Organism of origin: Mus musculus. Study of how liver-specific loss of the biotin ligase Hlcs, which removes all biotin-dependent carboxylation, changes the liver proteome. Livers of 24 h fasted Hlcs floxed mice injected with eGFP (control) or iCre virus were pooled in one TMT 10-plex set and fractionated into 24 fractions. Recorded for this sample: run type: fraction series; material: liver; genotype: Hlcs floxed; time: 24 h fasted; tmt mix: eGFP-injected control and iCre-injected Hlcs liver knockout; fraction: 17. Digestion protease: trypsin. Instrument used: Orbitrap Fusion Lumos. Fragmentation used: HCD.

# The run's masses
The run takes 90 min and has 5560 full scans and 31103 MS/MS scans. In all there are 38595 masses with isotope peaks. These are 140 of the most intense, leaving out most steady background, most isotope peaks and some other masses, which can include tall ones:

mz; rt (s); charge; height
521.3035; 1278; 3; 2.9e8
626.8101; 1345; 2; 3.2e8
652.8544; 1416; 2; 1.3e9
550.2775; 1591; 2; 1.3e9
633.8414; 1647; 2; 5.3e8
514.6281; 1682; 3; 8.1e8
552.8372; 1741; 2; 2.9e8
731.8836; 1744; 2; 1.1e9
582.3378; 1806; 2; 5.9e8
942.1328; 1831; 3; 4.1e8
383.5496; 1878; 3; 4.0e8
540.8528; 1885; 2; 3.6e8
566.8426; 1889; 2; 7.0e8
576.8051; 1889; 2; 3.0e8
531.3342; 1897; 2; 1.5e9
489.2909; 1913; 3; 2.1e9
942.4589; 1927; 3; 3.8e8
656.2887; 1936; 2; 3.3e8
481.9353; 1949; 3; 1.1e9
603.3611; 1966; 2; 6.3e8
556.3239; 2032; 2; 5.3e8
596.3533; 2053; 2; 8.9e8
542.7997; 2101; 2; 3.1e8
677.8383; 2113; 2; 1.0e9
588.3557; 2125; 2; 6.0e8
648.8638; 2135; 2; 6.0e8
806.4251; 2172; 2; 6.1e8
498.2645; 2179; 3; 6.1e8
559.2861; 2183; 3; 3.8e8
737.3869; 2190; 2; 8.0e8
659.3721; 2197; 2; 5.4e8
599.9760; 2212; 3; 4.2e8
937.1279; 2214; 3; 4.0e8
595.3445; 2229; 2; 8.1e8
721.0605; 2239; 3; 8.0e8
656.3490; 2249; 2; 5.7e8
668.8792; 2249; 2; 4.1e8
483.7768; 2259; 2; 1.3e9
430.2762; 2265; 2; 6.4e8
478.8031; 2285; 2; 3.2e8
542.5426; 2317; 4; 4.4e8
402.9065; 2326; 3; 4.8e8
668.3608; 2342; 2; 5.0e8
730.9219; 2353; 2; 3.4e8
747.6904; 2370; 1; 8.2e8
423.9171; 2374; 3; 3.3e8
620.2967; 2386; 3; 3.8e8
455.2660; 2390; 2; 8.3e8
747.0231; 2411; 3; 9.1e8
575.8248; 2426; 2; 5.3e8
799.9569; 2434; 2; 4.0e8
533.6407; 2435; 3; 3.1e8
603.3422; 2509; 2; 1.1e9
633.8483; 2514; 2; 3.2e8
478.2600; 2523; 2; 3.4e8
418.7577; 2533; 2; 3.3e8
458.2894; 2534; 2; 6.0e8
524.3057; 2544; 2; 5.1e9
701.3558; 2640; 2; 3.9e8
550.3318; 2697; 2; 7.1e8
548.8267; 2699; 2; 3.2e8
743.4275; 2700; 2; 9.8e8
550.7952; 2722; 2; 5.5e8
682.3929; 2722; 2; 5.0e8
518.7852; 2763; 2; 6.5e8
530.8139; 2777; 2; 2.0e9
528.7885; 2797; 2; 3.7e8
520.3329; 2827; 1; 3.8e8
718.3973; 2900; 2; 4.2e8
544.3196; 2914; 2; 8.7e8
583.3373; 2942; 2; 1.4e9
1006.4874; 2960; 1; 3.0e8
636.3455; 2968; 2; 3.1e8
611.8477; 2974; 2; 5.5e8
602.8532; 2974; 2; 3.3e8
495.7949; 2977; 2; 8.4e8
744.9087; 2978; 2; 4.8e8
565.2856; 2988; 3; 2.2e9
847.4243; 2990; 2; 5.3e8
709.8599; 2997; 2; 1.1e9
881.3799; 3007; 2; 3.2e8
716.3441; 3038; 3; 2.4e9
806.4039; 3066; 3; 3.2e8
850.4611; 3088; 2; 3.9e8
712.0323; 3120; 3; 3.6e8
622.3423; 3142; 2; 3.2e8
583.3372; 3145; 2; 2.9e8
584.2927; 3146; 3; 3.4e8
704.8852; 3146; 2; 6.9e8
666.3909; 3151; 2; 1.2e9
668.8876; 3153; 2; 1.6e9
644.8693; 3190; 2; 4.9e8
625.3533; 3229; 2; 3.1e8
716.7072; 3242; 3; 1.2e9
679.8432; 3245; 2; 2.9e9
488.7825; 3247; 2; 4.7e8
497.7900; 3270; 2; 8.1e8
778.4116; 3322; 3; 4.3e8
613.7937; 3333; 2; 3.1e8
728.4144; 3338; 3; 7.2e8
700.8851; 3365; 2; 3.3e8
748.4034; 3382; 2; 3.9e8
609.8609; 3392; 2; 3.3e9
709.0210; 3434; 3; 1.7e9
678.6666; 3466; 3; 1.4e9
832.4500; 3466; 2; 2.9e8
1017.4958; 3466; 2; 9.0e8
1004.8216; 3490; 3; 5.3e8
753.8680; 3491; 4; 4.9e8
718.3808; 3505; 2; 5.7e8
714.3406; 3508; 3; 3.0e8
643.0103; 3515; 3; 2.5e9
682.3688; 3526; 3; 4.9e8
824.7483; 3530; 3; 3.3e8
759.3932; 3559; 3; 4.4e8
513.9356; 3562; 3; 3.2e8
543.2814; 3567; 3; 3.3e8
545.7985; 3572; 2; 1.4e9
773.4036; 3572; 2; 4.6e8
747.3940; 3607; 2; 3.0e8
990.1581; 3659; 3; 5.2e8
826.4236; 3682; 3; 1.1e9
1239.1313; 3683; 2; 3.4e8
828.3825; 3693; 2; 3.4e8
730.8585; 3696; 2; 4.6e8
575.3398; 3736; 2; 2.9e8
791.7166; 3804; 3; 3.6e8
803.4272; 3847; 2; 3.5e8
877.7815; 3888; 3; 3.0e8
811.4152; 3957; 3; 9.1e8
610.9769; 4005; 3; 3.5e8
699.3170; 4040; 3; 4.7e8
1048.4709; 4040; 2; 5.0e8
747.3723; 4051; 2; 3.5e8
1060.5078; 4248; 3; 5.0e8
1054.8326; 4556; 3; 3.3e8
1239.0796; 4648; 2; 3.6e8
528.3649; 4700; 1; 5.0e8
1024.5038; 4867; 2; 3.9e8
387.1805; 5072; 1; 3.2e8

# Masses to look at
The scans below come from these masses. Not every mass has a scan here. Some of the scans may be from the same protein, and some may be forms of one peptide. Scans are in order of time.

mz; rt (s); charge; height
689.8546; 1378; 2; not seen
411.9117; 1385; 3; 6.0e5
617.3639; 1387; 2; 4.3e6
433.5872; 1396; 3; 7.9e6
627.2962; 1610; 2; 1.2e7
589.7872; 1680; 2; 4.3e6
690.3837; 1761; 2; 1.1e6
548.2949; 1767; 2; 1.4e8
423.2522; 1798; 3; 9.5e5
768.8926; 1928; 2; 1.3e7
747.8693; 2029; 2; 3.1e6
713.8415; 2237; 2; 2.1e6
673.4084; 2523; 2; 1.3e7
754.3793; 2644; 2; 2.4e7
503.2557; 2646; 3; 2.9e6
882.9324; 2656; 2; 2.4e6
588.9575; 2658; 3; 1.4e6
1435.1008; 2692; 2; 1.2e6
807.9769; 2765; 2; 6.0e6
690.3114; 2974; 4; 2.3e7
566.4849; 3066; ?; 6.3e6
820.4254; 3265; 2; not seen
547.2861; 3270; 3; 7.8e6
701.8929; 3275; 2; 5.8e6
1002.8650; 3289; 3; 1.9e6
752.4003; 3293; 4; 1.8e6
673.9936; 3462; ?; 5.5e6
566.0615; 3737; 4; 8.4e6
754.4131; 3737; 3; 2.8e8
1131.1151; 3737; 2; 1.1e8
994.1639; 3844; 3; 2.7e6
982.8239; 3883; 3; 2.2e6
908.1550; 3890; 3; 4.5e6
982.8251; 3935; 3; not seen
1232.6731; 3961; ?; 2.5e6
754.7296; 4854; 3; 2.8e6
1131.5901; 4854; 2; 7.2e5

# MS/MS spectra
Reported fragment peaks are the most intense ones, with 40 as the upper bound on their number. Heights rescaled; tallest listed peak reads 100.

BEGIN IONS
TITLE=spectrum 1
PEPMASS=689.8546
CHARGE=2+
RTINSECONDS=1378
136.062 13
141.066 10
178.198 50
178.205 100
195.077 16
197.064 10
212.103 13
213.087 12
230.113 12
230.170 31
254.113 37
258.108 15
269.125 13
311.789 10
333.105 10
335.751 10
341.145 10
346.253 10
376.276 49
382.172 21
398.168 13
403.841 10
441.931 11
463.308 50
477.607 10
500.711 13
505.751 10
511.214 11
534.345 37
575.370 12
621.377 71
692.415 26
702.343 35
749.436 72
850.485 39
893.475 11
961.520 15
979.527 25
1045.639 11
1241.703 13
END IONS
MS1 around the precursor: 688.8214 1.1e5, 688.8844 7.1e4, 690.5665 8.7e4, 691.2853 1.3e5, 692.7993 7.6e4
Ion assignments: 212.103 [internal TQ-H2O], 230.113 [internal TQ], 230.170 [cleaved tag], 254.113 [b3-H2O], 258.108 [internal QE], 376.276 [y1], 382.172 [b4-H2O], 463.308 [y2], 511.214 [b5-H2O], 534.345 [y3], 621.377 [y4], 692.415 [y5], 749.436 [y6], 850.485 [y7], 961.520 [y8-H2O], 979.527 [y8]
Candidates:
* (ac)-AGTQETGASASK(tmt) [99%]
From: Spermatogenesis associated, serine-rich 2-like (Spats2l, E9PVQ3)

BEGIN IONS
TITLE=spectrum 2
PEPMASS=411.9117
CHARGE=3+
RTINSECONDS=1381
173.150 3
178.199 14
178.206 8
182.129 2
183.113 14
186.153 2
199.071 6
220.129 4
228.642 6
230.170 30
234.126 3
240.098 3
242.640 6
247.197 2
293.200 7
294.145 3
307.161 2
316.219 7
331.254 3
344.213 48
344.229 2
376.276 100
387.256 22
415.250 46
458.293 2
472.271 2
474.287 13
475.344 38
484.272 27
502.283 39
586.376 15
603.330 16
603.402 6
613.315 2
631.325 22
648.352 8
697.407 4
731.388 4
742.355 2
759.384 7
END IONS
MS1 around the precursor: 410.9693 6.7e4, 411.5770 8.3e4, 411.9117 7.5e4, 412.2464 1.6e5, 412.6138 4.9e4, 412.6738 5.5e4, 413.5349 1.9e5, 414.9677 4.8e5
Ion assignments: 230.170 [cleaved tag], 316.219 [a1], 344.213 [b1], 376.276 [y1], 387.256 [a2], 415.250 [b2], 474.287 [a3], 475.344 [y2], 484.272 [b3-H2O], 502.283 [b3], 586.376 [y3-NH3], 603.330 [a4], 603.402 [y3], 613.315 [b4-H2O], 631.325 [b4], 731.388 [a5], 742.355 [b5-NH3], 759.384 [b5]
Candidates:
* (tmt)-NASEQVK(tmt) [99%]
From: Ketohexokinase (Khk, P97328)

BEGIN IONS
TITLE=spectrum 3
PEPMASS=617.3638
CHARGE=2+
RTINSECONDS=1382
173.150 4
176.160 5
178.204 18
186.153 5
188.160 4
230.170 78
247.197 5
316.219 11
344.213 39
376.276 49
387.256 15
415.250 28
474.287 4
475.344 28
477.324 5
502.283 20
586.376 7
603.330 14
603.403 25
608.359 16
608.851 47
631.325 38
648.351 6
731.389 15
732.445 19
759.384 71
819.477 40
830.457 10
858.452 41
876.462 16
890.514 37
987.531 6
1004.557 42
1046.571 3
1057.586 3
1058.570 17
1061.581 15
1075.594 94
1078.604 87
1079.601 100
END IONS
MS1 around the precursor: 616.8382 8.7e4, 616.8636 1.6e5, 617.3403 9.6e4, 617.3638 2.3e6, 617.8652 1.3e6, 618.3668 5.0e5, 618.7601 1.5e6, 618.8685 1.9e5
The same neutral mass as scan 2, in a different charge state and at about the same time. Shared peaks include that scan's b1, b2, b3, b4, b5, y1, y2 and y3.
Ion assignments: 230.170 [cleaved tag], 316.219 [a1], 344.213 [b1], 376.276 [y1], 387.256 [a2], 415.250 [b2], 474.287 [a3], 475.344 [y2], 502.283 [b3], 586.376 [y3-NH3], 603.330 [a4], 603.403 [y3], 608.359 [precursor-H2O^2+], 608.851 [precursor-NH3^2+], 631.325 [b4], 731.389 [a5], 732.445 [y4], 759.384 [b5], 819.477 [y5], 830.457 [a6], 858.452 [b6], 890.514 [y6]
Candidates:
* (tmt)-NASEQVK(tmt) [99%]
From: Ketohexokinase (Khk, P97328)

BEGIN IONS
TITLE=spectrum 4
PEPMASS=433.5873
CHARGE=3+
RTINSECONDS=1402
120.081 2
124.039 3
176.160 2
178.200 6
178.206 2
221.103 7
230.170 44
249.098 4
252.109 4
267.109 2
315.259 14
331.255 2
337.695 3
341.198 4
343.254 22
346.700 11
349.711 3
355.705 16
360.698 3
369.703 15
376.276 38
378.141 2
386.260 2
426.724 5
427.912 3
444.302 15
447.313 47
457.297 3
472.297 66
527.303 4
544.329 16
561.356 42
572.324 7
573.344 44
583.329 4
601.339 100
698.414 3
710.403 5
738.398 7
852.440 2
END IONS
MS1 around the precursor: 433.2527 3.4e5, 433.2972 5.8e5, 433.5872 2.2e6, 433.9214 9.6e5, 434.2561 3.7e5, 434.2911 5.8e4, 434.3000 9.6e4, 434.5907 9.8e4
Ion assignments: 230.170 [cleaved tag], 249.098 [internal EH-H2O], 252.109 [internal HN], 267.109 [internal EH], 315.259 [a1], 341.198 [y4-NH3^2+], 343.254 [b1], 349.711 [y4^2+], 360.698 [b4-H2O^2+], 369.703 [b4^2+], 376.276 [y1], 426.724 [b5^2+], 427.912 [precursor-NH3^3+], 444.302 [a2], 447.313 [y2], 472.297 [b2], 544.329 [y3-NH3], 561.356 [y3], 573.344 [a3], 583.329 [b3-H2O], 601.339 [b3], 698.414 [y4], 710.403 [a4], 738.398 [b4], 852.440 [b5]
Candidates:
* (tmt)-IEEHNAK(tmt) [99%]
From: Ketohexokinase (Khk, P97328)

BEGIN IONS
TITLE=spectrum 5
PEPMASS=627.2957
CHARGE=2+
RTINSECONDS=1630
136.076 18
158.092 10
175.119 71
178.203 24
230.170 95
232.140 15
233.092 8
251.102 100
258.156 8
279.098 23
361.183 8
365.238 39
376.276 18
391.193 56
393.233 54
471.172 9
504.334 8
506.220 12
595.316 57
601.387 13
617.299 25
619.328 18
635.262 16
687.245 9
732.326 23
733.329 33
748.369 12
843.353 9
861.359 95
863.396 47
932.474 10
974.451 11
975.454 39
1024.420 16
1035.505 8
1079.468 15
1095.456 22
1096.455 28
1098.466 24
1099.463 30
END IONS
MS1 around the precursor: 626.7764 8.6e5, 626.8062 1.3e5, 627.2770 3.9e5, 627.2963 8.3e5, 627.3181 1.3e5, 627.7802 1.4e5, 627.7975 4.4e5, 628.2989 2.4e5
Ion assignments: 136.076 [immonium Y], 158.092 [y1-NH3], 175.119 [y1], 230.170 [cleaved tag], 365.238 [a1], 391.193 [y3], 393.233 [b1], 471.172 [internal PEED], 506.220 [y4], 619.328 [b3], 635.262 [y5], 687.245 [internal PEEDTD], 748.369 [b4], 843.353 [y7-H2O], 861.359 [y7], 863.396 [b5], 1079.468 [b7]
Candidates:
* (tmt)-YPEEDTDR [99%]
From: Ketohexokinase (Khk, P97328)

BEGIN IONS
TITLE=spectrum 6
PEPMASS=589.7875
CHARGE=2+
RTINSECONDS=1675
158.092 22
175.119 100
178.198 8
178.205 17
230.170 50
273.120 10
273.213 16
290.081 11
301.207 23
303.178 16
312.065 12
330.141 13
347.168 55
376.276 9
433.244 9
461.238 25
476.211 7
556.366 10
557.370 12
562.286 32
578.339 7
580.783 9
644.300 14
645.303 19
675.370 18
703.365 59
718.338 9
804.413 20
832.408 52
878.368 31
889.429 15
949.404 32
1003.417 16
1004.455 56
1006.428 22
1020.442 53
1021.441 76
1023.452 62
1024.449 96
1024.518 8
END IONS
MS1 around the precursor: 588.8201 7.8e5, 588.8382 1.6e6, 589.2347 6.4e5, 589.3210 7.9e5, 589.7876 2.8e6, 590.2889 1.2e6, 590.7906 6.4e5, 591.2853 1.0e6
Ion assignments: 158.092 [y1-NH3], 175.119 [y1], 230.170 [cleaved tag], 273.120 [y2-NH3], 273.213 [a1], 290.081 [internal C(cam)E], 301.207 [b1], 330.141 [y3-NH3], 347.168 [y3], 433.244 [a2], 461.238 [b2], 476.211 [y4], 562.286 [a3], 580.783 [precursor-H2O^2+], 675.370 [a4], 703.365 [b4], 718.338 [y6], 804.413 [a5], 832.408 [b5], 878.368 [y7], 889.429 [b6], 1004.455 [b7]
Candidates:
* (tmt)-AC(cam)ELEGDR [99%]
From: Indolethylamine N-methyltransferase (Inmt, P40936)

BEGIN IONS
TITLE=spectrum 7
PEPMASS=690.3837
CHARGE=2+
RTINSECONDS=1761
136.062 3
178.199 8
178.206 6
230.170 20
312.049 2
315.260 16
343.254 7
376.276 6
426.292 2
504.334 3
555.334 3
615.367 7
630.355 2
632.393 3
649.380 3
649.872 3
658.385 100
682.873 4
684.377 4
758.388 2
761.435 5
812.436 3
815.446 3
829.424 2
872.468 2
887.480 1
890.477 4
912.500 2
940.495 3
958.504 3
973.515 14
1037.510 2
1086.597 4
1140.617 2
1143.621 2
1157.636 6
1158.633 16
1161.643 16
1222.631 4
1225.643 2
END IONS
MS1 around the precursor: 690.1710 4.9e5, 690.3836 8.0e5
Ion assignments: 230.170 [cleaved tag], 315.260 [a1], 343.254 [b1], 376.276 [y1], 426.292 [b2-CH4SO], 504.334 [y2], 555.334 [b3-CH4SO], 615.367 [y3-NH3], 632.393 [y3], 658.385 [precursor-CH4SO^2+], 684.377 [b4-CH4SO], 761.435 [y4], 812.436 [b5-CH4SO], 872.468 [y5-H2O], 890.477 [y5], 940.495 [b6-CH4SO], 973.515 [y6-CH4SO], 1037.510 [y6]
Candidates:
* (tmt)-IM(ox)EEQQK(tmt) [99%]
From: N-alpha-acetyltransferase 35, NatC auxiliary subunit (Naa35, Q6PHQ8)

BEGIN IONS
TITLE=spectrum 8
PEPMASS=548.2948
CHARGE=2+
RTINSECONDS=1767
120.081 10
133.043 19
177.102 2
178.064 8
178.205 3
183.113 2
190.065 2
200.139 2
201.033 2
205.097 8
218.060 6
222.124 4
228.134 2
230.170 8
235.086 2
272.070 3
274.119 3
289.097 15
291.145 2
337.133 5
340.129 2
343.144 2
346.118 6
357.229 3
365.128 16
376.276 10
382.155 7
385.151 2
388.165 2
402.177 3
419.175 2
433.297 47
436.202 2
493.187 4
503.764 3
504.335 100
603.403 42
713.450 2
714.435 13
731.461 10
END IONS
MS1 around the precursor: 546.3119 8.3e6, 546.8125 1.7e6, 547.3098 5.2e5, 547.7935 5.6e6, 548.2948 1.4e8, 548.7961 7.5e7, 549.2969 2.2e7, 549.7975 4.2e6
Ion assignments: 120.081 [immonium F], 133.043 [immonium C(cam)], 177.102 [a2], 190.065 [internal GC(cam)-CO], 200.139 [internal QV-CO], 205.097 [b2], 218.060 [internal GC(cam)], 228.134 [internal QV], 230.170 [cleaved tag], 289.097 [internal C(cam)Q], 337.133 [a3], 346.118 [internal GC(cam)Q], 365.128 [b3], 376.276 [y1], 388.165 [internal C(cam)QV], 433.297 [y2], 493.187 [b4], 504.335 [y3], 603.403 [y4], 714.435 [y5-NH3], 731.461 [y5]
Candidates:
* FGC(cam)QVAGK(tmt) [99%]
From: Ketohexokinase (Khk, P97328)

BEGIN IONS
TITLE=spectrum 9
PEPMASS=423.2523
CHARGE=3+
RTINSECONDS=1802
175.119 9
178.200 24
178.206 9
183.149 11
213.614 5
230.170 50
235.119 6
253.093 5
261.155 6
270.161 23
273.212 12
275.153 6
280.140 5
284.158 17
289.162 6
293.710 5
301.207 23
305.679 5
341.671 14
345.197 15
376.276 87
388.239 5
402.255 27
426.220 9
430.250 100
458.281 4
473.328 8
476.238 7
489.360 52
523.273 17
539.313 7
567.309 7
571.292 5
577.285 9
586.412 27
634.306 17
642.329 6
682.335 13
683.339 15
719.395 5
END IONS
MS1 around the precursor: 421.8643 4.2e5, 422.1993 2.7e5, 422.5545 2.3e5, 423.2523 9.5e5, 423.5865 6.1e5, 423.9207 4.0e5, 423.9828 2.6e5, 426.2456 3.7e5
Ion assignments: 230.170 [cleaved tag], 253.093 [internal HD], 273.212 [a1], 275.153 [b3-H2O^2+], 284.158 [b3^2+], 293.710 [y3^2+], 301.207 [b1], 341.671 [b4^2+], 376.276 [y1], 402.255 [a2], 430.250 [b2], 489.360 [y2], 539.313 [a3], 567.309 [b3], 586.412 [y3], 682.335 [b4]
Candidates:
* (tmt)-AEHDPLK(tmt) [99%]
From: Cytoplasmic polyadenylation element-binding protein 2 (Cpeb2, Q812E0)

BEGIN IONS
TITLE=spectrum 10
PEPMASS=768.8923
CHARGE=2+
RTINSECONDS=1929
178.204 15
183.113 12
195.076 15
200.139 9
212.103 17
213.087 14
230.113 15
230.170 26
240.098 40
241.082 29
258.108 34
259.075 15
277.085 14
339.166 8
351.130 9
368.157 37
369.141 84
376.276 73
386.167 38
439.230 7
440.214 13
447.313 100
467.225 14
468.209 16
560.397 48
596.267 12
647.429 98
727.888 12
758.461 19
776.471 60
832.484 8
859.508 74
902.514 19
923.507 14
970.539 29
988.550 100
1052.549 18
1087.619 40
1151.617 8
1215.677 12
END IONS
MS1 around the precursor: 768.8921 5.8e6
Ion assignments: 230.113 [a2], 230.170 [cleaved tag], 240.098 [b2-H2O], 241.082 [b2-NH3], 258.108 [b2], 259.075 [internal EM(ox)-H2O], 277.085 [internal EM(ox)], 368.157 [b3-H2O], 369.141 [b3-NH3], 376.276 [y1], 386.167 [b3], 447.313 [y2], 467.225 [b4-H2O], 468.209 [b4-NH3], 560.397 [y3], 596.267 [b5-H2O], 647.429 [y4], 758.461 [y5-H2O], 776.471 [y5], 859.508 [y6-CH4SO], 923.507 [y6], 988.550 [y7-CH4SO], 1052.549 [y7], 1087.619 [y8-CH4SO], 1151.617 [y8], 1215.677 [y9-CH4SO]
Candidates:
* QEQVEM(ox)ESLAK(tmt) [99%]
From: MICOS complex subunit Mic60 (Immt, Q8CAQ8)

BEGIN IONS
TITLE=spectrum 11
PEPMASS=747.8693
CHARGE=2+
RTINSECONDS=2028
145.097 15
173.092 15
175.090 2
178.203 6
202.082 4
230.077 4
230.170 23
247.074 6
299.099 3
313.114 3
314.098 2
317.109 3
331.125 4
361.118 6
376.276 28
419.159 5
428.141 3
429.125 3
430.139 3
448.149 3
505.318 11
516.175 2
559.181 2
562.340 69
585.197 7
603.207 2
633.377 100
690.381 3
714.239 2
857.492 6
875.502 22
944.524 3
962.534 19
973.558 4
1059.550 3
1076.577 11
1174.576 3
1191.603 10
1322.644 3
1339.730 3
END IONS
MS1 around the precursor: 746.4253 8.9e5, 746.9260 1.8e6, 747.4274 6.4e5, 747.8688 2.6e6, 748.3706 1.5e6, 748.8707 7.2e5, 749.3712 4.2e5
Ion assignments: 145.097 [a2], 173.092 [b2], 202.082 [internal NS], 230.077 [internal DN], 230.170 [cleaved tag], 247.074 [internal MD], 299.099 [internal DNS-H2O], 313.114 [internal NSE-H2O], 317.109 [internal DNS], 331.125 [internal NSE], 361.118 [internal MDN], 376.276 [y1], 419.159 [b4], 448.149 [internal MDNS], 505.318 [y2], 516.175 [b5-NH3], 562.340 [y3], 603.207 [b6-NH3], 633.377 [y4], 857.492 [y6-H2O], 875.502 [y6], 944.524 [y7-H2O], 962.534 [y7], 1059.550 [y8-NH3], 1076.577 [y8], 1174.576 [y9-NH3], 1191.603 [y9], 1322.644 [y10]
Candidates:
* TAMDNSEIAGEK(tmt) [99%]
From: MICOS complex subunit Mic60 (Immt, Q8CAQ8)

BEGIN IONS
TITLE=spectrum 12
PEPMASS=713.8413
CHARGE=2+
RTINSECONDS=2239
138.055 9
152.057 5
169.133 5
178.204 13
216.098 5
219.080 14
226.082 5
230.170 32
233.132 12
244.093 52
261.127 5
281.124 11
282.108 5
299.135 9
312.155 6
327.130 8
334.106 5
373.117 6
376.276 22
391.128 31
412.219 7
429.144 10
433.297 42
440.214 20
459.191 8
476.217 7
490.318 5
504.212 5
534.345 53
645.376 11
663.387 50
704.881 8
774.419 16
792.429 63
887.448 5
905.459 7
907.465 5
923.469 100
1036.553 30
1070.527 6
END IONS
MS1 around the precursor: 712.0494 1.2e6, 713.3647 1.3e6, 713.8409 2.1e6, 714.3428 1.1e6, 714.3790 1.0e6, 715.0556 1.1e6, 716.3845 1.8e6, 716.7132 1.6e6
Ion assignments: 216.098 [a3], 219.080 [internal AM(ox)], 226.082 [b3-H2O], 230.170 [cleaved tag], 233.132 [internal M(ox)I-CO], 244.093 [b3], 261.127 [internal M(ox)I], 327.130 [b4-CH4SO], 334.106 [internal DAM(ox)], 373.117 [b4-H2O], 376.276 [y1], 391.128 [b4], 433.297 [y2], 440.214 [b5-CH4SO], 476.217 [a5], 504.212 [b5], 534.345 [y3], 645.376 [y4-H2O], 663.387 [y4], 774.419 [y5-H2O], 792.429 [y5], 905.459 [y6-H2O], 923.469 [y6], 1036.553 [y7]
Candidates:
* GDAM(ox)IMEETGK(tmt) [99%]
From: Proliferation-associated protein 2G4 (Pa2g4, P50580)

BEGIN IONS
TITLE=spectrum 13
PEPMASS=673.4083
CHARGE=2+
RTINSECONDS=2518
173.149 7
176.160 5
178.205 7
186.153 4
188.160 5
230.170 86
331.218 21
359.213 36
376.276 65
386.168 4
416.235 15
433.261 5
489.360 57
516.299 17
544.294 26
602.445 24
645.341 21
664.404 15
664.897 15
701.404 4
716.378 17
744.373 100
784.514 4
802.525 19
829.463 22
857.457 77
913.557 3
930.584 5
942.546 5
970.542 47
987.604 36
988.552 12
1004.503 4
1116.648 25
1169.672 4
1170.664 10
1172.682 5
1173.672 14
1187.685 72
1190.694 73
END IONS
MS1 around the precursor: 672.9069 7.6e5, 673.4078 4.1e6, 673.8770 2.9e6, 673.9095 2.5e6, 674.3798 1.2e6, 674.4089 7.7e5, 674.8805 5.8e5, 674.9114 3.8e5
Ion assignments: 230.170 [cleaved tag], 331.218 [a1], 359.213 [b1], 376.276 [y1], 386.168 [internal GQEA], 416.235 [b2], 489.360 [y2], 516.299 [a3], 544.294 [b3], 602.445 [y3], 664.404 [precursor-H2O^2+], 664.897 [precursor-NH3^2+], 716.378 [a5], 744.373 [b5], 784.514 [y5-H2O], 802.525 [y5], 829.463 [a6], 857.457 [b6], 913.557 [y6-NH3], 930.584 [y6], 942.546 [a7], 970.542 [b7], 987.604 [y7]
Candidates:
* (tmt)-EGQEAILK(tmt) [99%]
From: m7GpppX diphosphatase (Dcps, Q9DAR7)

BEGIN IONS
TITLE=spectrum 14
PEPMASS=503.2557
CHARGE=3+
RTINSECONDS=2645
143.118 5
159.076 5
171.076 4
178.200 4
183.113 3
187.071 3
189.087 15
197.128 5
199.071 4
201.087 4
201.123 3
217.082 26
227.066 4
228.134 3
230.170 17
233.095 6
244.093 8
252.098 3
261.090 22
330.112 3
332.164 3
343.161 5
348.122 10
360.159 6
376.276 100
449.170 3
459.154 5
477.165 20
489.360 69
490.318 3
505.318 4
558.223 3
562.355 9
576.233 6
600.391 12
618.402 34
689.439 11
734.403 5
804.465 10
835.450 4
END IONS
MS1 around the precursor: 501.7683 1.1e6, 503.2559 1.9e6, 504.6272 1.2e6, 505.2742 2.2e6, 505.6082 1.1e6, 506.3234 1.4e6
Ion assignments: 159.076 [internal DA-CO], 187.071 [internal DA], 189.087 [a2], 199.071 [b2-H2O], 201.087 [internal AE], 217.082 [b2], 228.134 [internal VQ], 230.170 [cleaved tag], 233.095 [internal EM-CO], 244.093 [internal QD], 261.090 [internal EM], 330.112 [b3-H2O], 343.161 [internal VQD], 348.122 [b3], 360.159 [internal MEV], 376.276 [y1], 449.170 [a4], 459.154 [b4-H2O], 477.165 [b4], 489.360 [y2], 558.223 [b5-H2O], 576.233 [b5], 600.391 [y3-H2O], 618.402 [y3], 689.439 [y4], 804.465 [y5]
Candidates:
* SEMEVQDAELK(tmt) [99%]
From: Proliferation-associated protein 2G4 (Pa2g4, P50580)

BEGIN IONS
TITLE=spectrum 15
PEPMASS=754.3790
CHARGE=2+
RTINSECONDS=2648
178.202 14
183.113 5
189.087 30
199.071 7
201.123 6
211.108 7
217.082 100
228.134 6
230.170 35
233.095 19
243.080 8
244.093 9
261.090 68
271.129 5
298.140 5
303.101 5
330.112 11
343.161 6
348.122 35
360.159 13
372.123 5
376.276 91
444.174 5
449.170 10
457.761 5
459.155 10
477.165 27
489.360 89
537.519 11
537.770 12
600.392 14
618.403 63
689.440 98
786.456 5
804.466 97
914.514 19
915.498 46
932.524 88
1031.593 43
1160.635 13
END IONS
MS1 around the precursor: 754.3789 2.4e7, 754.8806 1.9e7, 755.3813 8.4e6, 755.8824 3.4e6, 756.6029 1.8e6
Same neutral mass as scan 14, in a different charge state and at about the same time. The peaks in common include that scan's b2, b3, b4, y1, y2, y3, y4 and y5.
Ion assignments: 189.087 [a2], 199.071 [b2-H2O], 217.082 [b2], 228.134 [internal VQ], 230.170 [cleaved tag], 233.095 [internal EM-CO], 243.080 [internal EM-H2O], 244.093 [internal QD], 261.090 [internal EM], 330.112 [b3-H2O], 343.161 [internal VQD], 348.122 [b3], 360.159 [internal MEV], 376.276 [y1], 444.174 [internal QDAE], 449.170 [a4], 457.761 [y6-H2O^2+], 459.155 [b4-H2O], 477.165 [b4], 489.360 [y2], 600.392 [y3-H2O], 618.403 [y3], 689.440 [y4], 786.456 [y5-H2O], 804.466 [y5], 914.514 [y6-H2O], 915.498 [y6-NH3], 932.524 [y6], 1031.593 [y7], 1160.635 [y8]
Candidates:
* SEMEVQDAELK(tmt) [99%]
From: Proliferation-associated protein 2G4 (Pa2g4, P50580)

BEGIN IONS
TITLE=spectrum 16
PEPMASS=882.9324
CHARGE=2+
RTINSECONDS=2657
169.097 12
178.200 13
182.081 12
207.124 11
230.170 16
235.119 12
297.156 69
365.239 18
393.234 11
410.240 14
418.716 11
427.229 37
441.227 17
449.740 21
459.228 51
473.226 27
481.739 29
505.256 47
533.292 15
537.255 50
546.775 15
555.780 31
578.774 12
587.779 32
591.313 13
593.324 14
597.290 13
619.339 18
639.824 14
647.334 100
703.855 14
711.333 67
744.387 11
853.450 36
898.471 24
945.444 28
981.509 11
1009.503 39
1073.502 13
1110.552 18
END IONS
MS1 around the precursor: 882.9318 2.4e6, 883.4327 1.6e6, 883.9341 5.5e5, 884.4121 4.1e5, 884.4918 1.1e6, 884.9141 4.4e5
Ion assignments: 182.081 [y1], 230.170 [cleaved tag], 297.156 [internal PAQ], 365.239 [a1], 393.234 [b1], 410.240 [internal PAQL], 473.226 [b6^2+], 533.292 [b3-CH4SO], 537.255 [b7^2+], 578.774 [b8-H2O^2+], 587.779 [b8^2+], 591.313 [y5], 597.290 [b3], 647.334 [b4-CH4SO], 711.333 [b4], 744.387 [b5-CH4SO], 945.444 [b6], 1009.503 [b7-CH4SO], 1073.502 [b7], 1110.552 [b8-CH4SO]
Candidates:
* (tmt)-YGM(ox)NPHQTPAQLY [99%]
From: Bifunctional purine biosynthesis protein ATIC (Atic, Q9CWJ9)

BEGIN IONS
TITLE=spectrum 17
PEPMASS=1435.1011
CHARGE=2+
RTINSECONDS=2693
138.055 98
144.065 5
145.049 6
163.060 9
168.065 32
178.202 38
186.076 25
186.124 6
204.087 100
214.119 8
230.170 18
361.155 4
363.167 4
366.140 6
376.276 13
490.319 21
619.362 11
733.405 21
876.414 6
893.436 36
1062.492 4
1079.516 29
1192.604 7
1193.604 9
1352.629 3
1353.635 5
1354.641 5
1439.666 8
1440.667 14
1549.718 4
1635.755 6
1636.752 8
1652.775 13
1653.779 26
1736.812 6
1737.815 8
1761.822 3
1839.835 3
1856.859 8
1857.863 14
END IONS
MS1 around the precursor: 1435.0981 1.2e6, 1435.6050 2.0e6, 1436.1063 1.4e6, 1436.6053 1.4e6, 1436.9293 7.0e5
Ion assignments: 230.170 [cleaved tag], 1079.516 [b7], 1192.604 [b8], 1193.604 [b8 isotope], 1635.755 [b12-H2O], 1636.752 [b12-NH3], 1653.779 [b12]
Candidates:
* (tmt)-GFDYYFGIPYSNDM(ox)GC(cam)TDAPGYN [25%]
* (tmt)-GFDYYFGIPYSNDMGC(cam)TDAP(ox)GYN [10%]
Too few site-determining ions to place the modification firmly.
From: Arylsulfatase G (Arsg, Q3TYD4), if the peptide is right

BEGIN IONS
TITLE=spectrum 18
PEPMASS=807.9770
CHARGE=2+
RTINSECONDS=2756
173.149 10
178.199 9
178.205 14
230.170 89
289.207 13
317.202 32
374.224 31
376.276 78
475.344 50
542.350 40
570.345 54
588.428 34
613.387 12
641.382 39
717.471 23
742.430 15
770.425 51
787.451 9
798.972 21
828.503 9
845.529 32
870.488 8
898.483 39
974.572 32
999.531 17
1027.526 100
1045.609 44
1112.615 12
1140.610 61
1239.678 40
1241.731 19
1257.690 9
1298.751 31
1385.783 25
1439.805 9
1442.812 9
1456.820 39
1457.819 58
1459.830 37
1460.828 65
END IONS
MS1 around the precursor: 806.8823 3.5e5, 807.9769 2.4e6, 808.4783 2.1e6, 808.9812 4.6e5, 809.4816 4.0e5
Ion assignments: 230.170 [cleaved tag], 289.207 [a1], 317.202 [b1], 374.224 [b2], 376.276 [y1], 475.344 [y2], 542.350 [a4], 570.345 [b4], 588.428 [y3], 613.387 [a5], 641.382 [b5], 717.471 [y4], 742.430 [a6], 770.425 [b6], 798.972 [precursor-H2O^2+], 828.503 [y5-NH3], 845.529 [y5], 870.488 [a7], 898.483 [b7], 974.572 [y6], 999.531 [a8], 1027.526 [b8], 1045.609 [y7], 1112.615 [a9], 1140.610 [b9], 1239.678 [b10], 1241.731 [y9], 1298.751 [y10]
Candidates:
* (tmt)-SGPVAEQEIVK(tmt) [99%]
From: Indolethylamine N-methyltransferase (Inmt, P40936)

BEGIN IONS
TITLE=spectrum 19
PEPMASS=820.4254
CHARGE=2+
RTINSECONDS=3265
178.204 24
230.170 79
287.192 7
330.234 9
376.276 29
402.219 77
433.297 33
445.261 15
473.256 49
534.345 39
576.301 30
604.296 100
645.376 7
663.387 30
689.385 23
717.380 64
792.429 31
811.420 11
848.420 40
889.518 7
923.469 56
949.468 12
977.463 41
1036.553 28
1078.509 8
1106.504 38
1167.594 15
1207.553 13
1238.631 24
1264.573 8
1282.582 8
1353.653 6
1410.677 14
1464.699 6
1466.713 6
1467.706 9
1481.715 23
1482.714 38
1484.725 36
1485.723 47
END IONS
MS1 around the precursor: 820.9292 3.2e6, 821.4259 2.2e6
Compared with scan 12, the neutral mass is about 213.17 Da heavier. Recurring here: that scan's y1, y2, y3, y4, y5, y6 and y7. Moved by the same mass: that scan's b4 to 604.296, b5 to 717.380.
Ion assignments: 230.170 [cleaved tag], 287.192 [b1], 376.276 [y1], 402.219 [b2], 433.297 [y2], 445.261 [a3], 473.256 [b3], 534.345 [y3], 576.301 [a4], 604.296 [b4], 645.376 [y4-H2O], 663.387 [y4], 689.385 [a5], 717.380 [b5], 792.429 [y5], 811.420 [precursor-H2O^2+], 848.420 [b6], 923.469 [y6], 949.468 [a7], 977.463 [b7], 1036.553 [y7], 1078.509 [a8], 1106.504 [b8], 1167.594 [y8], 1207.553 [b9], 1238.631 [y9], 1264.573 [b10], 1353.653 [y10]
Candidates:
* (tmt)-GDAMIMEETGK(tmt) [99%]
From: Proliferation-associated protein 2G4 (Pa2g4, P50580)

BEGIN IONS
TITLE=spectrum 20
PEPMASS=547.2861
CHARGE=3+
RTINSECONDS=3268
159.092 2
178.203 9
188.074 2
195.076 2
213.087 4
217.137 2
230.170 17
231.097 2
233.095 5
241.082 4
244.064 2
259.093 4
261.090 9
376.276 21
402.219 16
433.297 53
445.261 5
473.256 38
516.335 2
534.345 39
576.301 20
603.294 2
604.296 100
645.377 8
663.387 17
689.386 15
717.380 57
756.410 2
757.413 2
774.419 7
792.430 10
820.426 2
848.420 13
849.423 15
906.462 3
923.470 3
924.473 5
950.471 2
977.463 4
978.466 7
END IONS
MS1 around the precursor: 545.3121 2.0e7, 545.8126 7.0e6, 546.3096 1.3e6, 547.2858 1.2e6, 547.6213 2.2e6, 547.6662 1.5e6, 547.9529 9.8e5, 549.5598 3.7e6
Same neutral mass as scan 19, in a different charge state and at about the same time. Shared peaks include scan 19's b6, b7, y1, y2, y3, y4, y5 and y6.
Ion assignments: 213.087 [internal ET-H2O], 230.170 [cleaved tag], 231.097 [internal ET], 233.095 [internal ME-CO], 241.082 [internal EE-H2O], 259.093 [internal EE], 261.090 [internal ME], 376.276 [y1], 402.219 [b2], 433.297 [y2], 445.261 [a3], 473.256 [b3], 516.335 [y3-H2O], 534.345 [y3], 576.301 [a4], 604.296 [b4], 645.377 [y4-H2O], 663.387 [y4], 689.386 [a5], 717.380 [b5], 774.419 [y5-H2O], 792.430 [y5], 820.426 [precursor^2+], 848.420 [b6], 923.470 [y6], 977.463 [b7]
Candidates:
* (tmt)-GDAMIMEETGK(tmt) [99%]
From: Proliferation-associated protein 2G4 (Pa2g4, P50580)

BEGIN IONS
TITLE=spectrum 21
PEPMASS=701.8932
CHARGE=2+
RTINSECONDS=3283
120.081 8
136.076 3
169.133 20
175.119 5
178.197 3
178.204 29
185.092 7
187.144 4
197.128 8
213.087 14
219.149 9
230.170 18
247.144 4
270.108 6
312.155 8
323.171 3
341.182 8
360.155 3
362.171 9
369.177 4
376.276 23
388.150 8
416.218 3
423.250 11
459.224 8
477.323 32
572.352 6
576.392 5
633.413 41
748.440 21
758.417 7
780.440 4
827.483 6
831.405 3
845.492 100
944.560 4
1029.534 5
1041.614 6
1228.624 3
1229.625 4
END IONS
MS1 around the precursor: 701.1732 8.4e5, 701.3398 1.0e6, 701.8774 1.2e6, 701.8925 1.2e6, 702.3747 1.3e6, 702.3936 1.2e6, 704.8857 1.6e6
Ion assignments: 120.081 [immonium F], 169.133 [internal PV-CO], 185.092 [internal DP-CO], 197.128 [internal PV], 213.087 [internal DP], 219.149 [a2], 230.170 [cleaved tag], 247.144 [b2], 270.108 [internal PDG], 312.155 [internal DPV], 360.155 [internal FDP], 362.171 [b3], 369.177 [internal VPDG], 376.276 [y1], 423.250 [y6^2+], 459.224 [b4], 477.323 [y2], 576.392 [y3], 633.413 [y4], 748.440 [y5], 827.483 [y6-H2O], 845.492 [y6], 944.560 [y7], 1041.614 [y8]
Candidates:
* VFDPVPDGVTK(tmt) [99%]
From: ATP-dependent RNA helicase A (Dhx9, E9QNN1)

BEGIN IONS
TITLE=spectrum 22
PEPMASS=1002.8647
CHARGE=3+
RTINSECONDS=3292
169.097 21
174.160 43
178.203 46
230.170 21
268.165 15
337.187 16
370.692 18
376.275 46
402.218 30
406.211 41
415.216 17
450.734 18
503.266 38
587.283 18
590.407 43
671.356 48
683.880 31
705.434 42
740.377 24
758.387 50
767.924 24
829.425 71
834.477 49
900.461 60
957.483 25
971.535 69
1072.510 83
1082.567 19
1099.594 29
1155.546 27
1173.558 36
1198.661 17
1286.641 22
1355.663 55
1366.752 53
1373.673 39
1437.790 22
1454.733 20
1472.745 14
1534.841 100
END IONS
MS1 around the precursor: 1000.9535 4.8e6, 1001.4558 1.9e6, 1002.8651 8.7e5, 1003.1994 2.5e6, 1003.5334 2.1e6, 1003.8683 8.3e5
Ion assignments: 169.097 [internal PA], 230.170 [cleaved tag], 268.165 [internal VPA], 337.187 [internal PAPA], 376.275 [y1], 402.218 [b2], 503.266 [b3], 590.407 [y3], 671.356 [b5], 683.880 [y10^2+], 705.434 [y4], 740.377 [b6-H2O], 758.387 [b6], 767.924 [y12^2+], 829.425 [b7], 834.477 [y5], 900.461 [b8], 957.483 [b9], 971.535 [y6], 1072.510 [b10], 1082.567 [y7-NH3], 1099.594 [y7], 1155.546 [b11-H2O], 1173.558 [b11], 1198.661 [y8], 1286.641 [b12], 1355.663 [b13-H2O], 1366.752 [y10], 1373.673 [b13], 1437.790 [y11], 1454.733 [b14-H2O], 1472.745 [b14], 1534.841 [y12]
Candidates:
* (tmt)-GDTPASAAGDTLSVPAPAVQHEDTIK(tmt) [99%]
From: a variant or close relative of MICOS complex subunit Mic60 (Immt, Q8CAQ8)

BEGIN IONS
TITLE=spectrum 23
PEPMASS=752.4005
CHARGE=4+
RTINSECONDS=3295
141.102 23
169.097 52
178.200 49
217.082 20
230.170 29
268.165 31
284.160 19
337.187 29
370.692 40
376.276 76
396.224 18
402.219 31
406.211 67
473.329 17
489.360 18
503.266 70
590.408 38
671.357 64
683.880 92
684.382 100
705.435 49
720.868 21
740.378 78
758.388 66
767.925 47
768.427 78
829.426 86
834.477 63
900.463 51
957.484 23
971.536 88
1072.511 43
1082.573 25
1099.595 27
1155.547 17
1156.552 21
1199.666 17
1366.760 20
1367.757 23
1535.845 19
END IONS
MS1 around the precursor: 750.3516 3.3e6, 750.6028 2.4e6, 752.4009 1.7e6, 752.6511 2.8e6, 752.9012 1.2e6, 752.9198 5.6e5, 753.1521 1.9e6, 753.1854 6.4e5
Same neutral mass as scan 22, in a different charge state and at about the same time. The peaks in common include that scan's y3, y4, y5, y6, y7, y10, y10^2+ and y12^2+.
Ion assignments: 141.102 [internal PA-CO], 169.097 [internal PA], 217.082 [internal DT], 230.170 [cleaved tag], 268.165 [internal VPA], 284.160 [internal SVP], 337.187 [internal PAPA], 376.276 [y1], 396.224 [internal PAVQ], 402.219 [b2], 489.360 [y2], 503.266 [b3], 590.408 [y3], 671.357 [b5], 683.880 [y10^2+], 684.382 [y10^2+ isotope], 705.435 [y4], 740.378 [b6-H2O], 758.388 [b6], 767.925 [y12^2+], 768.427 [y12^2+ isotope], 829.426 [b7], 834.477 [y5], 900.463 [b8], 957.484 [b9], 971.536 [y6], 1072.511 [b10], 1082.573 [y7-NH3], 1099.595 [y7], 1155.547 [b11-H2O], 1156.552 [b11-H2O isotope], 1366.760 [y10], 1367.757 [y10 isotope]
Candidates:
* (tmt)-GDTPASAAGDTLSVPAPAVQHEDTIK(tmt) [99%]
From: a variant or close relative of MICOS complex subunit Mic60 (Immt, Q8CAQ8)

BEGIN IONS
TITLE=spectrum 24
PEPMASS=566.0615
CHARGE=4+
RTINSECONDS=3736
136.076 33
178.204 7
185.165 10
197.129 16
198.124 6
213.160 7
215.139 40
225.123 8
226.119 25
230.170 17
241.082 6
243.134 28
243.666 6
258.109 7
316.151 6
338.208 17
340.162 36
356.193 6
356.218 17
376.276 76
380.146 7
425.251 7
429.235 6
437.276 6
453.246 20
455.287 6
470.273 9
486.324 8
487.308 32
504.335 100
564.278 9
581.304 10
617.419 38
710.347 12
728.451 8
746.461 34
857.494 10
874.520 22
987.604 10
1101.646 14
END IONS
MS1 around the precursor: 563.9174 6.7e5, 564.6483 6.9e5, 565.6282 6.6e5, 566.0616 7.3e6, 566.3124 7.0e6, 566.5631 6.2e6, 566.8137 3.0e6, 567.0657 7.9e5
Ion assignments: 136.076 [immonium Y], 185.165 [internal IV-CO], 198.124 [internal PQ-CO], 213.160 [internal IV], 215.139 [a2], 225.123 [b2-H2O], 226.119 [internal PQ], 230.170 [cleaved tag], 243.134 [b2], 258.109 [internal QE], 316.151 [internal VTD], 338.208 [b3-H2O], 340.162 [internal PQN], 356.193 [internal QNL], 356.218 [b3], 376.276 [y1], 380.146 [internal TDY], 429.235 [internal IVTD], 437.276 [b4-H2O], 453.246 [internal PQNL], 455.287 [b4], 486.324 [y2-H2O], 487.308 [y2-NH3], 504.335 [y2], 581.304 [internal PQNLQ], 617.419 [y3], 710.347 [internal PQNLQE], 728.451 [y4-H2O], 746.461 [y4], 857.494 [y5-NH3], 874.520 [y5], 987.604 [y6], 1101.646 [y7]
Candidates:
* EIIVTDYTPQNLQELQK(tmt) [99%]
From: Indolethylamine N-methyltransferase (Inmt, P40936)

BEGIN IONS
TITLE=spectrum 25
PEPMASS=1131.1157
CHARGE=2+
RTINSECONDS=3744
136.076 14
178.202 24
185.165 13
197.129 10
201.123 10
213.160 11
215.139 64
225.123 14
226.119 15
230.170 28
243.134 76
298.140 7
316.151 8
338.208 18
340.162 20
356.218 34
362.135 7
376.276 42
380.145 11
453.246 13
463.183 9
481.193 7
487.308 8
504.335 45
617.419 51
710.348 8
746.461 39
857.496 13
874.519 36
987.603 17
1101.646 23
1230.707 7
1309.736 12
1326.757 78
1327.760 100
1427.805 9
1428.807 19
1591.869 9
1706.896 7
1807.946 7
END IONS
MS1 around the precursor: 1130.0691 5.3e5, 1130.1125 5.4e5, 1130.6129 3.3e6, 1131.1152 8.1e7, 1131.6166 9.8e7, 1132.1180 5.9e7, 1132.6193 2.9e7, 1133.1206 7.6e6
Same neutral mass as scan 24, in a different charge state and at about the same time. The peaks in common include scan 24's b3, y1, y2, y3, y4, y5, y6 and y7.
Ion assignments: 136.076 [immonium Y], 185.165 [internal IV-CO], 201.123 [internal VT], 213.160 [internal IV], 215.139 [a2], 225.123 [b2-H2O], 226.119 [internal PQ], 230.170 [cleaved tag], 243.134 [b2], 298.140 [internal VTD-H2O], 316.151 [internal VTD], 338.208 [b3-H2O], 340.162 [internal PQN], 356.218 [b3], 362.135 [internal TDY-H2O], 376.276 [y1], 380.145 [internal TDY], 453.246 [internal PQNL], 481.193 [internal TDYT], 487.308 [y2-NH3], 504.335 [y2], 617.419 [y3], 710.348 [internal PQNLQE], 746.461 [y4], 857.496 [y5-NH3], 874.519 [y5], 987.603 [y6], 1101.646 [y7], 1309.736 [y9-NH3], 1326.757 [y9], 1327.760 [y9 isotope], 1427.805 [y10]
Candidates:
* EIIVTDYTPQNLQELQK(tmt) [99%]
From: Indolethylamine N-methyltransferase (Inmt, P40936)

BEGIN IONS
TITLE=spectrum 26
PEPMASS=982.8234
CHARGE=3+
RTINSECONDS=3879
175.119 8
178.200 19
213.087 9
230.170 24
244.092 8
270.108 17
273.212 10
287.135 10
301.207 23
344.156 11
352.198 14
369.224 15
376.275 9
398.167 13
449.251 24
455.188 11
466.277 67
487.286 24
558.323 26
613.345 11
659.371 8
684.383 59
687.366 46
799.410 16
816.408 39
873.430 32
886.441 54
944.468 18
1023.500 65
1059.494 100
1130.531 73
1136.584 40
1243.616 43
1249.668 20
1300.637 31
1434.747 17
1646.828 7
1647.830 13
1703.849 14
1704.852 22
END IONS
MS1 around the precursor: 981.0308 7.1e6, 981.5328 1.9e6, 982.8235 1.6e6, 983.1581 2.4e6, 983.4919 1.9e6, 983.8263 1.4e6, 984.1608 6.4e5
Ion assignments: 175.119 [y1], 213.087 [internal PD], 230.170 [cleaved tag], 244.092 [internal GAD], 270.108 [internal GPD], 273.212 [a1], 301.207 [b1], 352.198 [y3-NH3], 369.224 [y3], 398.167 [internal PDGQ], 449.251 [y4-NH3], 466.277 [y4], 487.286 [b2], 558.323 [b3], 613.345 [y5], 659.371 [a4], 684.383 [y6], 687.366 [b4], 799.410 [y7], 816.408 [b5], 873.430 [b6], 886.441 [y8], 944.468 [b7], 1023.500 [y9], 1059.494 [b8], 1130.531 [b9], 1136.584 [y10], 1243.616 [b10], 1249.668 [y11], 1300.637 [b11], 1434.747 [y13], 1646.828 [y15], 1647.830 [y15 isotope], 1703.849 [y16], 1704.852 [y16 isotope]
Candidates:
* (tmt)-AWAEEGADALGPDGQLLHSDAFPPPR [99%]
From: Ketohexokinase (Khk, P97328)

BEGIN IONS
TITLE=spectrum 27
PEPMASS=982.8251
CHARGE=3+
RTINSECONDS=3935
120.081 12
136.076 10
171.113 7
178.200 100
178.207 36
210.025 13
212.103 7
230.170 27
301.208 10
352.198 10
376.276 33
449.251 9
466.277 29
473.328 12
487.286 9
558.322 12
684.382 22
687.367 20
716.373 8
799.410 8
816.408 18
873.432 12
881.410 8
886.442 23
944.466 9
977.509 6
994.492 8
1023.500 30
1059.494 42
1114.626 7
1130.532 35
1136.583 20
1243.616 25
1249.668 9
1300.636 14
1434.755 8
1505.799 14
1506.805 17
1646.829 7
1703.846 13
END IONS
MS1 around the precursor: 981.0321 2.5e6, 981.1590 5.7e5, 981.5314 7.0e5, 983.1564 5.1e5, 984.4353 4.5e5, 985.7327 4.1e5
Same precursor as scan 26. Shared peaks include scan 26's y7, y8, y9, y10, y11, y13, y15 and y16.
Ion assignments: 120.081 [immonium F], 171.113 [internal LG], 230.170 [cleaved tag], 301.208 [b1], 352.198 [y3-NH3], 449.251 [y4-NH3], 466.277 [y4], 487.286 [b2], 558.322 [b3], 684.382 [y6], 687.367 [b4], 799.410 [y7], 816.408 [b5], 873.432 [b6], 886.442 [y8], 944.466 [b7], 1023.500 [y9], 1059.494 [b8], 1130.532 [b9], 1136.583 [y10], 1243.616 [b10], 1249.668 [y11], 1300.636 [b11], 1434.755 [y13], 1646.829 [y15], 1703.846 [y16]
Candidates:
* (tmt)-AWAEEGADALGPDGQLLHSDAFPPPR [99%]
From: Ketohexokinase (Khk, P97328)

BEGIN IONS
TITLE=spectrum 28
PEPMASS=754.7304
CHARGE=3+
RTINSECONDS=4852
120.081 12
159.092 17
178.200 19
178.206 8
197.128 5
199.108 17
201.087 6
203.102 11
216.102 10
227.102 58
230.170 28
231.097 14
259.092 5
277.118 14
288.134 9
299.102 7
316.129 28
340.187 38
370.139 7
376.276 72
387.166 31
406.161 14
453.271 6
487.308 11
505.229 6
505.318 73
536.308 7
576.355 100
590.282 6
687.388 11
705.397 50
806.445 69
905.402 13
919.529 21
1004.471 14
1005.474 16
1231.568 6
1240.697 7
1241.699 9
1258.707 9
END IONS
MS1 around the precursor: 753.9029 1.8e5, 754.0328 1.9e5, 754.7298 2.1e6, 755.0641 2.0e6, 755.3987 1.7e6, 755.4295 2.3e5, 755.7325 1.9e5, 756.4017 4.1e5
Ion assignments: 120.081 [immonium F], 159.092 [immonium W], 197.128 [internal VP], 199.108 [internal PE-CO], 201.087 [internal EA], 203.102 [internal TE-CO], 227.102 [internal PE], 230.170 [cleaved tag], 231.097 [internal TE], 259.092 [internal EE], 277.118 [internal FE], 288.134 [a2], 316.129 [b2], 340.187 [internal PEL], 376.276 [y1], 387.166 [b3], 406.161 [internal FEE], 453.271 [internal PELL], 487.308 [y2-H2O], 505.229 [internal FEEV], 505.318 [y2], 576.355 [y3], 687.388 [y4-H2O], 705.397 [y4], 806.445 [y5], 905.402 [b7], 919.529 [y6], 1004.471 [b8], 1005.474 [b8 isotope], 1240.697 [y9-H2O], 1241.699 [y9-H2O isotope], 1258.707 [y9]
Candidates:
* WEALFEEVPELLTEAEK(tmt) [99%]
From: Bifunctional purine biosynthesis protein ATIC (Atic, Q9CWJ9)

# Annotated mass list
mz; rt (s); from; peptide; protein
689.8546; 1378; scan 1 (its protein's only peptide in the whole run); (ac)-AGTQETGASASK(tmt); Spats2l (rests on one peptide)
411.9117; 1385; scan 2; (tmt)-NASEQVK(tmt); Khk
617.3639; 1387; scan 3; (tmt)-NASEQVK(tmt); Khk
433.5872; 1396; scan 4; (tmt)-IEEHNAK(tmt); Khk
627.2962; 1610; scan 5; (tmt)-YPEEDTDR; Khk
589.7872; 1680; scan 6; (tmt)-AC(cam)ELEGDR; Inmt
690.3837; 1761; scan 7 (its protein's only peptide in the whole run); (tmt)-IM(ox)EEQQK(tmt); Naa35 (rests on one peptide)
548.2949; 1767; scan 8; FGC(cam)QVAGK(tmt); Khk
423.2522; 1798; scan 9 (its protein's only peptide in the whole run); (tmt)-AEHDPLK(tmt); Cpeb2 (rests on one peptide)
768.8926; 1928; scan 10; QEQVEM(ox)ESLAK(tmt); Immt
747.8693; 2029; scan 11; TAMDNSEIAGEK(tmt); Immt
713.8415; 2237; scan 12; GDAM(ox)IMEETGK(tmt); Pa2g4
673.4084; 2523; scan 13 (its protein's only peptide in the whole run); (tmt)-EGQEAILK(tmt); Dcps (rests on one peptide)
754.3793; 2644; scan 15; SEMEVQDAELK(tmt); Pa2g4
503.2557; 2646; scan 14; SEMEVQDAELK(tmt); Pa2g4
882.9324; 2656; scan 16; (tmt)-YGM(ox)NPHQTPAQLY; Atic
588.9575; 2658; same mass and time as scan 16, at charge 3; (tmt)-YGM(ox)NPHQTPAQLY; Atic
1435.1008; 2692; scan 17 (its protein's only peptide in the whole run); (tmt)-GFDYYFGIPYSNDM(ox)GC(cam)TDAPGYN (only a guess); Arsg, if the peptide is right (rests on one peptide)
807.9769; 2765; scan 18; (tmt)-SGPVAEQEIVK(tmt); Inmt
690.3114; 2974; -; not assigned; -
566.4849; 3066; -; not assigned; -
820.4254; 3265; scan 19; (tmt)-GDAMIMEETGK(tmt); Pa2g4
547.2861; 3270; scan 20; (tmt)-GDAMIMEETGK(tmt); Pa2g4
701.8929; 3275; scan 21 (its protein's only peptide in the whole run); VFDPVPDGVTK(tmt); Dhx9 (rests on one peptide)
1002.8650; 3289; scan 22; (tmt)-GDTPASAAGDTLSVPAPAVQHEDTIK(tmt); a variant or close relative of Immt
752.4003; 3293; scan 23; (tmt)-GDTPASAAGDTLSVPAPAVQHEDTIK(tmt); a variant or close relative of Immt
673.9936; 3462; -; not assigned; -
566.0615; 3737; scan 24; EIIVTDYTPQNLQELQK(tmt); Inmt
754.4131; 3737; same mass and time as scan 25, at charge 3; EIIVTDYTPQNLQELQK(tmt); Inmt
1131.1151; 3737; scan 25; EIIVTDYTPQNLQELQK(tmt); Inmt
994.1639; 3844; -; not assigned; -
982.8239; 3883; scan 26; (tmt)-AWAEEGADALGPDGQLLHSDAFPPPR; Khk
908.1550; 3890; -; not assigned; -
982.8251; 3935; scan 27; (tmt)-AWAEEGADALGPDGQLLHSDAFPPPR; Khk
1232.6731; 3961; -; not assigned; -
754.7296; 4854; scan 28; WEALFEEVPELLTEAEK(tmt); Atic
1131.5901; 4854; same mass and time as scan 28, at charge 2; WEALFEEVPELLTEAEK(tmt); Atic

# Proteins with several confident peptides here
- Scans 2, 3, 4, 5, 8, 26 and 27: 5 peptides of Ketohexokinase (Khk, P97328). These scans cover residues 23-30, 142-148, 153-159, 224-249 and 280-287 of its 298 residues.
- Scans 6, 18, 24 and 25: 3 peptides of Indolethylamine N-methyltransferase (Inmt, P40936). These scans cover residues 30-40, 81-97 and 115-122 of its 264 residues.
- Scans 10, 11, 22 and 23: 3 peptides of MICOS complex subunit Mic60 (Immt, Q8CAQ8) or of its close relatives.
- Scans 12, 14, 15, 19 and 20: 2 peptides of Proliferation-associated protein 2G4 (Pa2g4, P50580). These scans cover residues 52-62 and 345-355 of its 394 residues.
- Scans 16 and 28: 2 peptides of Bifunctional purine biosynthesis protein ATIC (Atic, Q9CWJ9). These scans cover residues 208-220 and 508-524 of its 592 residues.